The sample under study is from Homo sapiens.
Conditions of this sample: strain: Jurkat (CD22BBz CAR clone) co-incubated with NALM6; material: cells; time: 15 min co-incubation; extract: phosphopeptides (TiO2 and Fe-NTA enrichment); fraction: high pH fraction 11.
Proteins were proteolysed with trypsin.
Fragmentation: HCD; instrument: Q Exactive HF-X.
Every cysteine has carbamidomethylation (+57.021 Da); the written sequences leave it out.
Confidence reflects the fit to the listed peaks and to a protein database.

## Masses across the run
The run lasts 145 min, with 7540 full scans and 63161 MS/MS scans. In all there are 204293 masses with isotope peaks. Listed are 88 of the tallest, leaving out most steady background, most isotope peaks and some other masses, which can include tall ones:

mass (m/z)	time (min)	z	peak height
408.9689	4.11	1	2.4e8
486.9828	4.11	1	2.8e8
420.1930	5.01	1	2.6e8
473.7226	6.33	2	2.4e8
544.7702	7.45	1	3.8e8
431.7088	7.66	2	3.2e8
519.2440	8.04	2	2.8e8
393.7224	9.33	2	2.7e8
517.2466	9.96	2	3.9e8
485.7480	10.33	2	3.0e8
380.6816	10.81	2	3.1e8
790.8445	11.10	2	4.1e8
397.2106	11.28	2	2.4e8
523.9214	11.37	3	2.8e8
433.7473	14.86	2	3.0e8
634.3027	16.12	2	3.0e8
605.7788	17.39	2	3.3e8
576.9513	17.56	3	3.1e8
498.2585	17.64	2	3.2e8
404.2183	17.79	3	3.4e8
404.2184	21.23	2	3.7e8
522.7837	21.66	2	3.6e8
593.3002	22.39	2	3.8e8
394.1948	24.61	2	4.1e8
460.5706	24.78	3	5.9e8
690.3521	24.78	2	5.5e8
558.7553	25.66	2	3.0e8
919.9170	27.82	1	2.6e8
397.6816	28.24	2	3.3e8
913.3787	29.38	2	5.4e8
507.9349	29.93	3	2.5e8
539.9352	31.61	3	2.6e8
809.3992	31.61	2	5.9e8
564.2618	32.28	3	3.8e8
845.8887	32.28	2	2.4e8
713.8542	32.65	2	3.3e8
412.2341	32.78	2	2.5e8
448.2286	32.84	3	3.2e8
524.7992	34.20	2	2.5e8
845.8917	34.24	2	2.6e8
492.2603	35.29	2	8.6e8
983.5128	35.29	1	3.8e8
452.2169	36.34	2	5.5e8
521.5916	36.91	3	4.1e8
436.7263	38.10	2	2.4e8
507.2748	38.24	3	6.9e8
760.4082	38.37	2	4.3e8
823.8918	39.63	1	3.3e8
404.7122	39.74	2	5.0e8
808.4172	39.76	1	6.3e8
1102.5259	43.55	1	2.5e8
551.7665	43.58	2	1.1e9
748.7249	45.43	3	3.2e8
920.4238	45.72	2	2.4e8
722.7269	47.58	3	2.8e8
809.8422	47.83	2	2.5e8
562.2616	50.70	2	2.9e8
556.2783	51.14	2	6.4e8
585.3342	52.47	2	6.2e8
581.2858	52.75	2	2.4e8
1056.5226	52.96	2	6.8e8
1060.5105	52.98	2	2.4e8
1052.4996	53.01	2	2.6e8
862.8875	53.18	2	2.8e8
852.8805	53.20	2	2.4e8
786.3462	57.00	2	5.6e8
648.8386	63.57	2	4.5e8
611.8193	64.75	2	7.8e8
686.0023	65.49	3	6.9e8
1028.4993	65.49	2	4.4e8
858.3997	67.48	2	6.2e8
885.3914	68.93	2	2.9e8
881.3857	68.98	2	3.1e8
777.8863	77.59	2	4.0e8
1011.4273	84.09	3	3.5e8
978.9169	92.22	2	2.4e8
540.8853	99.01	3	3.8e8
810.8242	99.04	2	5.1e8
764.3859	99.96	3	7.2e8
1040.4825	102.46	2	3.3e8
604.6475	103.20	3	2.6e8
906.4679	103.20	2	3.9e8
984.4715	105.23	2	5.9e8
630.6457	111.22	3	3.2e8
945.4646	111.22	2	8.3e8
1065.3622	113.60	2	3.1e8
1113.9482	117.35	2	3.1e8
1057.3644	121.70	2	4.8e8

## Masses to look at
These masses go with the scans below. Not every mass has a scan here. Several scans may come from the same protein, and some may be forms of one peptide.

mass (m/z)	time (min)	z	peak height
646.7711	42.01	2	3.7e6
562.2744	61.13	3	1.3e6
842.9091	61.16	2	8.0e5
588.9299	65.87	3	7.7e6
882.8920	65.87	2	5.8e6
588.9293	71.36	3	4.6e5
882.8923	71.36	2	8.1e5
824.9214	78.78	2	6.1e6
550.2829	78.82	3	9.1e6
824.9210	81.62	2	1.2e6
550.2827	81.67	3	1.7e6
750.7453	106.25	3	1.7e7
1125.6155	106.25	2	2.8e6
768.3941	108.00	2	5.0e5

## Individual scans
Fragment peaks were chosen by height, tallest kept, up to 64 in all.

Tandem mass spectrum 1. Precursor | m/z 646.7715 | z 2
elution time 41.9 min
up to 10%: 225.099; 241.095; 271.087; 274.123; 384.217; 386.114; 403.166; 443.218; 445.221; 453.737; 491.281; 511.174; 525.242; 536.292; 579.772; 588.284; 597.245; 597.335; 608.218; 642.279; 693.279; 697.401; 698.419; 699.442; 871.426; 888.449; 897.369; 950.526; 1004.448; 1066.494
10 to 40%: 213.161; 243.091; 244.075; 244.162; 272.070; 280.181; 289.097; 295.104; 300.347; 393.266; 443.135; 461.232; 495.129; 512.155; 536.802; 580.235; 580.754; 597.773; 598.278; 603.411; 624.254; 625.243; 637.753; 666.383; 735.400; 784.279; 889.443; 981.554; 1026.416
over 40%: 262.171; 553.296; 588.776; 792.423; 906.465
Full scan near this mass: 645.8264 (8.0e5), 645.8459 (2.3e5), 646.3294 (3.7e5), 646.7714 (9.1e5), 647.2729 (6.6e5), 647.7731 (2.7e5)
Possible identities:
* QCNGS[Phospho]LCLEK[Label:2H(4)], confident, 99%
Source protein: BCL11 transcription factor A (BCL11A, Q9H165)
Peak annotations: [(262.171, "y2-H2O"), (271.087, "b2-H2O"), (272.070, "b2-NH3"), (274.123, "int. LC"), (280.181, "y2"), (289.097, "b2"), (386.114, "b3-NH3"), (393.266, "y3"), (403.166, "int. CLE"), (443.135, "b4-NH3"), (453.737, "y8-H3PO4^2"), (553.296, "y4"), (666.383, "y5"), (735.400, "y6-H3PO4"), (792.423, "y7-H3PO4"), (906.465, "y8-H3PO4"), (1004.448, "y8"), (1066.494, "y9-H3PO4")]

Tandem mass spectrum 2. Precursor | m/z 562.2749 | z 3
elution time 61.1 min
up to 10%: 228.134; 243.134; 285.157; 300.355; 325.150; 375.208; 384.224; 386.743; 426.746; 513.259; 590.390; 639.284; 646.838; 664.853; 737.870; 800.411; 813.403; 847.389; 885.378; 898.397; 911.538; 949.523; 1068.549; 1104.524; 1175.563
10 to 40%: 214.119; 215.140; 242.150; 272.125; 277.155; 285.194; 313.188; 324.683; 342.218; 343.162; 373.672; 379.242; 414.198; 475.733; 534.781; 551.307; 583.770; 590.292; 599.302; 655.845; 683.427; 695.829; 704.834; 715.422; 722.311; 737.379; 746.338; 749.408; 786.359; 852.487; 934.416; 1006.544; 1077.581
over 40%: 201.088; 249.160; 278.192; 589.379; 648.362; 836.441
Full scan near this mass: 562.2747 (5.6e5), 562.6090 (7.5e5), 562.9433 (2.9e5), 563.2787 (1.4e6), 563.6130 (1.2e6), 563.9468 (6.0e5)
Possible identities:
* IYLESEHGS[Phospho]PLTPR[Label:13C(6)], confident, 99%
Source protein: BCL11 transcription factor A (BCL11A, Q9H165)
Peak annotations: [(249.160, "a2"), (277.155, "b2"), (278.192, "y2"), (379.242, "y3"), (426.746, "y8-H3PO4^2"), (475.733, "y8^2"), (534.781, "y10-H3PO4^2"), (583.770, "y10^2"), (589.379, "y5"), (599.302, "y11-H3PO4^2"), (639.284, "y11-H2O^2"), (655.845, "y12-H3PO4^2"), (695.829, "y12-H2O^2"), (704.834, "y12^2"), (715.422, "y7-H3PO4"), (737.379, "y13-H3PO4^2"), (786.359, "y13^2"), (813.403, "y7"), (852.487, "y8-H3PO4"), (1068.549, "y10-H3PO4")]

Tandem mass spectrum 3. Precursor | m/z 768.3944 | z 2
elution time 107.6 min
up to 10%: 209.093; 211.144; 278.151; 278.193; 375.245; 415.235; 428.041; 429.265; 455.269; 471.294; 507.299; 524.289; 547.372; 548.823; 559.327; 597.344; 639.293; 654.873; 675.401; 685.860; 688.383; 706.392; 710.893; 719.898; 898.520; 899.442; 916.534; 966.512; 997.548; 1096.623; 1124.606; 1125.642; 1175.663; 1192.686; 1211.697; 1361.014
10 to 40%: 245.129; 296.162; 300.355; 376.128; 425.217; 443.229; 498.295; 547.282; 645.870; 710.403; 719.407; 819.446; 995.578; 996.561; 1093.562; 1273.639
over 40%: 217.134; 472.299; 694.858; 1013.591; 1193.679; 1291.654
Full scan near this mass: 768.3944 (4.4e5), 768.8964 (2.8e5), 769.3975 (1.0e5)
Possible identities:
* FPPTPPLFS[Phospho]PPPR[Label:13C(6)], confident, 98%
Source protein: BCL11 transcription factor A (BCL11A, Q9H165)
Peak annotations: [(211.144, "int. PL"), (217.134, "a2"), (245.129, "b2"), (278.151, "int. PPT-H2O"), (278.193, "y2"), (296.162, "int. PPT"), (375.245, "y3"), (415.235, "a4"), (425.217, "b4-H2O"), (443.229, "b4"), (455.269, "y4-NH3"), (472.299, "y4"), (498.295, "y9-H3PO4^2"), (547.282, "y9^2"), (548.823, "y10-H3PO4^2"), (597.344, "y11-H3PO4^2"), (639.293, "y5"), (645.870, "y12-H3PO4^2"), (685.860, "y12-H2O^2"), (688.383, "y6-H3PO4"), (694.858, "y12^2"), (719.407, "precursor-H3PO4^2"), (898.520, "y8-H3PO4"), (899.442, "y7"), (966.512, "b9-H3PO4"), (995.578, "y9-H3PO4"), (1093.562, "y9"), (1096.623, "y10-H3PO4"), (1193.679, "y11-H3PO4"), (1273.639, "y11-H2O"), (1291.654, "y11")]

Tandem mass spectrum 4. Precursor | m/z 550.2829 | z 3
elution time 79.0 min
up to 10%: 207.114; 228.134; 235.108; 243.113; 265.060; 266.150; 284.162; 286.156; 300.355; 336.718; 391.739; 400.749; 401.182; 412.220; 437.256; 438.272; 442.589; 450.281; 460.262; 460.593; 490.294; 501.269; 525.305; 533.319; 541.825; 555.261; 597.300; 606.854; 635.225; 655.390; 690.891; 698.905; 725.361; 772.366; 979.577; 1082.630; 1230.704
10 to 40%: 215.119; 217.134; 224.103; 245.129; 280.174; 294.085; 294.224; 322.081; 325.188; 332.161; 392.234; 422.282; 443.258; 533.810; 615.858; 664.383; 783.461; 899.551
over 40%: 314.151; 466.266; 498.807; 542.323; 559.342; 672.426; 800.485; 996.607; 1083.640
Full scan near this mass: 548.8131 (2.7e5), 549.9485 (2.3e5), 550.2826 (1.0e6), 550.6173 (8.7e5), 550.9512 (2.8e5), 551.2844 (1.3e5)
Possible identities:
* GPS[Phospho]PFSPVQLHQLR[Label:13C(6)], confident, 99%
Source protein: SWI/SNF-related matrix-associated actin-dependent regulator of chromatin subfamily A member 2 (SMARCA2, P51531)
Peak annotations: [(207.114, "int. FS-CO"), (217.134, "int. PF-CO"), (224.103, "b3-H3PO4"), (228.134, "int. VQ"), (235.108, "int. FS"), (245.129, "int. PF"), (265.060, "int. PS[Phospho]"), (266.150, "int. SPV-H2O"), (280.174, "y4^2"), (284.162, "int. SPV"), (294.085, "a3"), (294.224, "y2"), (314.151, "int. PFS-H2O"), (322.081, "b3"), (325.188, "int. PVQ"), (332.161, "int. PFS"), (336.718, "y5^2"), (392.234, "y6-NH3^2"), (400.749, "y6^2"), (412.220, "int. SPVQ"), (422.282, "y3"), (438.272, "int. PVQL"), (443.258, "y11^3"), (450.281, "y7^2"), (490.294, "y8-NH3^2"), (498.807, "y8^2"), (533.319, "y9-H2O^2"), (533.810, "y9-NH3^2"), (542.323, "y9^2"), (555.261, "b6-H3PO4"), (559.342, "y4"), (606.854, "y10-H2O^2"), (615.858, "y10^2"), (635.225, "b6-H2O"), (664.383, "y11^2"), (672.426, "y5"), (783.461, "y6-NH3"), (800.485, "y6"), (899.551, "y7"), (979.577, "y8-NH3"), (996.607, "y8"), (1083.640, "y9"), (1230.704, "y10")]

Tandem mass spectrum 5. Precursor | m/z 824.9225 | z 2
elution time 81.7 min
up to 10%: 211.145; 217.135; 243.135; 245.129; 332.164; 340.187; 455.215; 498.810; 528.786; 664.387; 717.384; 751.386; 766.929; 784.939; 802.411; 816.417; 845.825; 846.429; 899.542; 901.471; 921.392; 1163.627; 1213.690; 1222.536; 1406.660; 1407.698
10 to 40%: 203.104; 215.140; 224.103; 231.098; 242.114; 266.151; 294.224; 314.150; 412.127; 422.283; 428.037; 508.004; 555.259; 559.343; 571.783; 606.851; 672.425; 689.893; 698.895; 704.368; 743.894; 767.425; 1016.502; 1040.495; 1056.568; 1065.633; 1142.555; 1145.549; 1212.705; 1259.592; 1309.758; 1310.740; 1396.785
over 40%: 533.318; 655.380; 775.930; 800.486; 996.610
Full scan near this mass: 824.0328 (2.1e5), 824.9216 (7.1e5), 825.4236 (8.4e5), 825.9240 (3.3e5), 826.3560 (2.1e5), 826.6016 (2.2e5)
Same neutral mass as scan 4, at another charge, but 3 min later. A modification may sit on another residue here, which would move the fragments between the two sites. Recurring here: that scan's y2, y3, y4, y5, y6, y8 and y8^2.
Possible identities:
* GPSPFS[Phospho]PVQLHQLR[Label:13C(6)], confident, 99%
Source protein: SWI/SNF-related matrix-associated actin-dependent regulator of chromatin subfamily A member 2 (SMARCA2, P51531)
Peak annotations: [(217.135, "int. PF-CO"), (224.103, "b3-H2O"), (242.114, "b3"), (245.129, "int. PF"), (294.224, "y2"), (314.150, "int. SPF-H2O"), (332.164, "int. SPF"), (412.127, "int. PFS[Phospho]"), (422.283, "y3"), (498.810, "y8^2"), (533.318, "y9-H3PO4^2"), (555.259, "b6-H3PO4"), (559.343, "y4"), (606.851, "y10-H3PO4^2"), (655.380, "y11-H3PO4^2"), (672.425, "y5"), (698.895, "y12-H3PO4^2"), (704.368, "y11^2"), (751.386, "b8-H3PO4"), (775.930, "precursor-H3PO4^2"), (800.486, "y6"), (996.610, "y8"), (1065.633, "y9-H3PO4"), (1212.705, "y10-H3PO4"), (1309.758, "y11-H3PO4"), (1396.785, "y12-H3PO4")]

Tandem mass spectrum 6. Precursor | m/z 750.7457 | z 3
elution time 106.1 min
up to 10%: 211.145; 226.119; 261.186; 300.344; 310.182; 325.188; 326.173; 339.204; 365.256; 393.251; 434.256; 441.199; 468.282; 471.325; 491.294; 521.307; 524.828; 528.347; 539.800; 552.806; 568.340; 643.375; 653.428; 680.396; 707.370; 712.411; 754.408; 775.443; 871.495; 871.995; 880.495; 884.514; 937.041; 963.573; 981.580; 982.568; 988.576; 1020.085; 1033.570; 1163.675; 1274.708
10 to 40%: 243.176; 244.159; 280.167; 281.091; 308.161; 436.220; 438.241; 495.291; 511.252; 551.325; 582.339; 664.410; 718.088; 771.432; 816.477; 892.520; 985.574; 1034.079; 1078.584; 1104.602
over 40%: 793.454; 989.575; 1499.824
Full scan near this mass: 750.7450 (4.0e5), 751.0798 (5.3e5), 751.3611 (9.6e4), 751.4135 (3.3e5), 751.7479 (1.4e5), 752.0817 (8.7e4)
Possible identities:
* IS[Phospho]PIQK[Label:2H(4)]PQGLDPVEILQER[Label:13C(6)], confident, 99%
Source protein: SWI/SNF-related matrix-associated actin-dependent regulator of chromatin subfamily A member 2 (SMARCA2, P51531)
Peak annotations: [(211.145, "int. PI"), (226.119, "int. PQ"), (261.186, "int. QK[Label:2H(4)]"), (280.167, "b3-H3PO4"), (281.091, "b2"), (310.182, "y2"), (326.173, "int. LDP"), (339.204, "int. PIQ"), (393.251, "b4-H3PO4"), (438.241, "y3"), (441.199, "int. DPVE"), (468.282, "b9-H3PO4^2"), (471.325, "int. PIQK[Label:2H(4)]"), (495.291, "y8^2"), (511.252, "int. PQGLD"), (521.307, "b5-H3PO4"), (524.828, "b10-H3PO4^2"), (551.325, "y4"), (552.806, "y9^2"), (582.339, "b11-H3PO4^2"), (653.428, "b6-H3PO4"), (664.410, "y5"), (680.396, "b13-H3PO4^2"), (718.088, "precursor-H3PO4^3"), (775.443, "y6-H2O"), (793.454, "y6"), (816.477, "y14^2"), (871.495, "y15-H2O^2"), (871.995, "y15-NH3^2"), (880.495, "y15^2"), (892.520, "y7"), (937.041, "y16^2"), (985.574, "y17^2"), (989.575, "y8"), (1020.085, "y18-H3PO4^2"), (1104.602, "y9"), (1163.675, "b11-H3PO4"), (1274.708, "y11"), (1499.824, "y13")]

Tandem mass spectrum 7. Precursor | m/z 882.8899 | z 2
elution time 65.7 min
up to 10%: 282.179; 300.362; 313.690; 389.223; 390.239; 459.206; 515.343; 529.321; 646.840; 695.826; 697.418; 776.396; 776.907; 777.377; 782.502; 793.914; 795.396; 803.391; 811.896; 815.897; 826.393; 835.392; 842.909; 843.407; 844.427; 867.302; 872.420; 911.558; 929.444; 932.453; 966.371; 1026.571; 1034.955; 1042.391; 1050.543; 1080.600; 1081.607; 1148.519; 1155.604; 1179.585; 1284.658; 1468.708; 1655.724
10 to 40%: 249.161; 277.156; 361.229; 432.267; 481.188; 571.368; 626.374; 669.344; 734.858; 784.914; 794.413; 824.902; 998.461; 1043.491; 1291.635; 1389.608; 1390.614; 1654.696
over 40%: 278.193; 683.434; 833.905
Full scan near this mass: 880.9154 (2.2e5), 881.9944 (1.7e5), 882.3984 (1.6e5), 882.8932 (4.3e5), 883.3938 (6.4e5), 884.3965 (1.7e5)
Relative to scan 2, the neutral mass is about 79.96 Da heavier. Shared peaks include scan 2's b2 and y2. Moved by the same mass: scan 2's y3 to 459.206, y5 to 669.344.
Possible identities:
* IYLESEHGS[Phospho]PLT[Phospho]PR[Label:13C(6)], confident, 99%
Source protein: BCL11 transcription factor A (BCL11A, Q9H165)
Peak annotations: [(249.161, "a2"), (277.156, "b2"), (278.193, "y2"), (361.229, "y3-H3PO4"), (390.239, "b3"), (459.206, "y3"), (571.368, "y5-H3PO4"), (669.344, "y5"), (695.826, "y12-H3PO4^2"), (795.396, "y7-H3PO4"), (833.905, "precursor-H3PO4^2"), (844.427, "a7"), (872.420, "b7"), (929.444, "b8"), (932.453, "y8-H3PO4"), (998.461, "b9-H3PO4"), (1148.519, "y10-H3PO4"), (1389.608, "b12-H3PO4"), (1390.614, "b12-H3PO4 isotope")]

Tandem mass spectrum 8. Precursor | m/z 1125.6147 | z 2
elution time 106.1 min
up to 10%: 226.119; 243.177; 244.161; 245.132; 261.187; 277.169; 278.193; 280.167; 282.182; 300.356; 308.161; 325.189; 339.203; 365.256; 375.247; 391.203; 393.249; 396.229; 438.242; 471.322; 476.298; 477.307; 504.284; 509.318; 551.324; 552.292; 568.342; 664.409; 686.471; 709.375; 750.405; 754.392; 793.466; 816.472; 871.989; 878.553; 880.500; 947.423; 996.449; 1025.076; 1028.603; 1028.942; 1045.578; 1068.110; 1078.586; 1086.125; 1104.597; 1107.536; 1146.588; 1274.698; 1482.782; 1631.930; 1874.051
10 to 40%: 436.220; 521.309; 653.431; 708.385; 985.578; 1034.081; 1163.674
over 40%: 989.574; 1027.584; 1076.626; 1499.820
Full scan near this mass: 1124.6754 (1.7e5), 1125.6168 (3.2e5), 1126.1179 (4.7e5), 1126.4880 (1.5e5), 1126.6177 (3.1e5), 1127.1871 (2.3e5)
The same neutral mass as scan 6, in a different charge state and at about the same time. Recurring here: that scan's y5, y8, y9, y11, y13, y14^2, y15^2 and y17^2.
Possible identities:
* IS[Phospho]PIQK[Label:2H(4)]PQGLDPVEILQER[Label:13C(6)], confident, 99%
Source protein: SWI/SNF-related matrix-associated actin-dependent regulator of chromatin subfamily A member 2 (SMARCA2, P51531)
Peak annotations: [(226.119, "int. PQ"), (261.187, "int. QK[Label:2H(4)]"), (280.167, "b3-H3PO4"), (339.203, "int. PIQ"), (393.249, "b4-H3PO4"), (438.242, "y3"), (471.322, "int. PIQK[Label:2H(4)]"), (521.309, "b5-H3PO4"), (551.324, "y4"), (653.431, "b6-H3PO4"), (664.409, "y5"), (750.405, "y13^2"), (816.472, "y14^2"), (871.989, "y15-NH3^2"), (878.553, "b8-H3PO4"), (880.500, "y15^2"), (985.578, "y17^2"), (989.574, "y8"), (1076.626, "precursor-H3PO4^2"), (1104.597, "y9"), (1163.674, "b11-H3PO4"), (1274.698, "y11"), (1482.782, "y13-NH3"), (1499.820, "y13"), (1631.930, "y14")]

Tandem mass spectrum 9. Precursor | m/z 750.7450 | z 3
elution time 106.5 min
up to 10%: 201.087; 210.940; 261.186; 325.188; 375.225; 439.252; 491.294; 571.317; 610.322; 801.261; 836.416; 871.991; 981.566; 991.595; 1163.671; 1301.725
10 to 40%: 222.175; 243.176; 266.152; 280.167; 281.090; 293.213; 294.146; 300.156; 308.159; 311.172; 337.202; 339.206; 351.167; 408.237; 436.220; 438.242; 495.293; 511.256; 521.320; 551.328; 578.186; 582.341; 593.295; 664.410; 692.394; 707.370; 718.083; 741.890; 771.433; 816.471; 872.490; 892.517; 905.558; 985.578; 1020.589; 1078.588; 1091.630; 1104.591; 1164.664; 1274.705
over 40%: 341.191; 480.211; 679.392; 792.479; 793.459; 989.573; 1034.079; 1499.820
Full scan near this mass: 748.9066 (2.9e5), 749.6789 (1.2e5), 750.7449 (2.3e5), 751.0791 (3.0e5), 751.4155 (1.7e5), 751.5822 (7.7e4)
The same neutral mass as scan 8, in a different charge state and at about the same time. Recurring here: that scan's y4, y5, y8, y9, y11, y13, y14^2 and y17^2.
Possible identities:
* IS[Phospho]PIQK[Label:2H(4)]PQGLDPVEILQER[Label:13C(6)], confident, 99%
Source protein: SWI/SNF-related matrix-associated actin-dependent regulator of chromatin subfamily A member 2 (SMARCA2, P51531)
Peak annotations: [(261.186, "int. QK[Label:2H(4)]"), (280.167, "b3-H3PO4"), (281.090, "b2"), (339.206, "int. PIQ"), (438.242, "y3"), (495.293, "y8^2"), (511.256, "int. PQGLD"), (551.328, "y4"), (582.341, "b11-H3PO4^2"), (664.410, "y5"), (718.083, "precursor-H3PO4^3"), (741.890, "y13-NH3^2"), (793.459, "y6"), (816.471, "y14^2"), (871.991, "y15-NH3^2"), (872.490, "y15-NH3^2 isotope"), (892.517, "y7"), (985.578, "y17^2"), (989.573, "y8"), (1104.591, "y9"), (1163.671, "b11-H3PO4"), (1164.664, "b11-H3PO4 isotope"), (1274.705, "y11"), (1499.820, "y13")]

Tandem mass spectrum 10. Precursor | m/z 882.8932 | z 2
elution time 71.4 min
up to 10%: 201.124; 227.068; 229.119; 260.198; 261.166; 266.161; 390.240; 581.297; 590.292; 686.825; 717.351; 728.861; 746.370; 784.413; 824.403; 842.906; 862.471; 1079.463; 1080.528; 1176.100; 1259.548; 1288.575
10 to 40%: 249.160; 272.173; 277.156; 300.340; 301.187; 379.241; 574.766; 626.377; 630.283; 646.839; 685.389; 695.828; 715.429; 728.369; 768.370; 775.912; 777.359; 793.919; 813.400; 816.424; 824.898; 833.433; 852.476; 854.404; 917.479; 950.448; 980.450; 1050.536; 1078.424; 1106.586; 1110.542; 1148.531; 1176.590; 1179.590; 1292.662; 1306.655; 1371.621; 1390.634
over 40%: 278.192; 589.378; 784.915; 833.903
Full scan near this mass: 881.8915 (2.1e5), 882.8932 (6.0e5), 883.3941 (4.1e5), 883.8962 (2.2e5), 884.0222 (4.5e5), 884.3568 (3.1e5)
The same precursor as scan 7, but 6 min later. A modification may sit on another residue here, which would move the fragments between the two sites. Recurring here: that scan's b2, b3 and y2.
Possible identities:
* IYLES[Phospho]EHGS[Phospho]PLTPR[Label:13C(6)], confident, 99%
Source protein: BCL11 transcription factor A (BCL11A, Q9H165)
Peak annotations: [(249.160, "a2"), (261.166, "y2-NH3"), (277.156, "b2"), (278.192, "y2"), (379.241, "y3"), (390.240, "b3"), (574.766, "y10-H3PO4^2"), (589.378, "y5"), (695.828, "y12-H3PO4^2"), (715.429, "y7-H3PO4"), (717.351, "b6-H3PO4"), (777.359, "y13-H3PO4^2"), (813.400, "y7"), (833.903, "precursor-H3PO4^2"), (852.476, "y8-H3PO4"), (854.404, "b7-H3PO4"), (1078.424, "b9-H3PO4"), (1148.531, "y10-H3PO4"), (1288.575, "b11-H3PO4")]

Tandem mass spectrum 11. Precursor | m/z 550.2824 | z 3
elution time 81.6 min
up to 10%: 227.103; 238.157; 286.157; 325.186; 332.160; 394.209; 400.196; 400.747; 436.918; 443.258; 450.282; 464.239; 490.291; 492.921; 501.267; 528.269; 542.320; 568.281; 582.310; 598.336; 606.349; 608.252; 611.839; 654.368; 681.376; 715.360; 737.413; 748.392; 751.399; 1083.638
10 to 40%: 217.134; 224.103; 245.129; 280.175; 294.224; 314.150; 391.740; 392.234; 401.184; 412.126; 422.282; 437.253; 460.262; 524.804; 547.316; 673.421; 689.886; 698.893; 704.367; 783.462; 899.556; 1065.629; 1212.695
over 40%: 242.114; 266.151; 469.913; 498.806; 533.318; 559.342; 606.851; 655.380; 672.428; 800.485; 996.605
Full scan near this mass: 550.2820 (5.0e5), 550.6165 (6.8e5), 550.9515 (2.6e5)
Same precursor as scan 4, but 3 min later. A modification may sit on another residue here, which would move the fragments between the two sites. The peaks in common include that scan's y4^2, y5, y6, y6^2, y7, y7^2, y8 and y8^2.
Possible identities:
* GPSPFS[Phospho]PVQLHQLR[Label:13C(6)], confident, 99%
Source protein: SWI/SNF-related matrix-associated actin-dependent regulator of chromatin subfamily A member 2 (SMARCA2, P51531)
Peak annotations: [(217.134, "int. PF-CO"), (224.103, "b3-H2O"), (242.114, "b3"), (245.129, "int. PF"), (280.175, "y4^2"), (294.224, "y2"), (314.150, "int. SPF-H2O"), (325.186, "int. PVQ"), (332.160, "int. SPF"), (392.234, "y6-NH3^2"), (400.747, "y6^2"), (412.126, "int. PFS[Phospho]"), (422.282, "y3"), (450.282, "y7^2"), (469.913, "y11^3"), (490.291, "y8-NH3^2"), (498.806, "y8^2"), (533.318, "y9-H3PO4^2"), (542.320, "y4-NH3"), (559.342, "y4"), (582.310, "y9^2"), (606.851, "y10-H3PO4^2"), (608.252, "int. PFS[Phospho]PV"), (655.380, "y11-H3PO4^2"), (672.428, "y5"), (698.893, "y12-H3PO4^2"), (704.367, "y11^2"), (783.462, "y6-NH3"), (800.485, "y6"), (899.556, "y7"), (996.605, "y8"), (1065.629, "y9-H3PO4"), (1212.695, "y10-H3PO4")]

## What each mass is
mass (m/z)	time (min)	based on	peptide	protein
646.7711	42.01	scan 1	QCNGS[Phospho]LCLEK[Label:2H(4)]	BCL11A
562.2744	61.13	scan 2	IYLESEHGS[Phospho]PLTPR[Label:13C(6)]	BCL11A
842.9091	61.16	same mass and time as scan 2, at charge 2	IYLESEHGS[Phospho]PLTPR[Label:13C(6)]	BCL11A
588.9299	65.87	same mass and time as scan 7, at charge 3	IYLESEHGS[Phospho]PLT[Phospho]PR[Label:13C(6)]	BCL11A
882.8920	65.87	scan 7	IYLESEHGS[Phospho]PLT[Phospho]PR[Label:13C(6)]	BCL11A
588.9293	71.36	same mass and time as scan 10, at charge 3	IYLES[Phospho]EHGS[Phospho]PLTPR[Label:13C(6)]	BCL11A
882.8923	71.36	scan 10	IYLES[Phospho]EHGS[Phospho]PLTPR[Label:13C(6)]	BCL11A
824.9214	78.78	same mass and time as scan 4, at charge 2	GPS[Phospho]PFSPVQLHQLR[Label:13C(6)]	SMARCA2
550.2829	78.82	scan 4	GPS[Phospho]PFSPVQLHQLR[Label:13C(6)]	SMARCA2
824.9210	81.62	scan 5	GPSPFS[Phospho]PVQLHQLR[Label:13C(6)]	SMARCA2
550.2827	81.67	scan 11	GPSPFS[Phospho]PVQLHQLR[Label:13C(6)]	SMARCA2
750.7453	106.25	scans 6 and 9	IS[Phospho]PIQK[Label:2H(4)]PQGLDPVEILQER[Label:13C(6)]	SMARCA2
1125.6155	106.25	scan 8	IS[Phospho]PIQK[Label:2H(4)]PQGLDPVEILQER[Label:13C(6)]	SMARCA2
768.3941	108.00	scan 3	FPPTPPLFS[Phospho]PPPR[Label:13C(6)]	BCL11A

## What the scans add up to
- Scans 1, 2, 3, 7 and 10: 3 peptides of BCL11 transcription factor A (BCL11A, Q9H165). These scans cover residues 70-79, 197-210 and 259-271 of its 835 residues.
- Scans 4, 5, 6, 8, 9 and 11: 2 peptides of SWI/SNF-related matrix-associated actin-dependent regulator of chromatin subfamily A member 2 (SMARCA2, P51531). These scans cover residues 170-183 and 328-346 of its 1590 residues.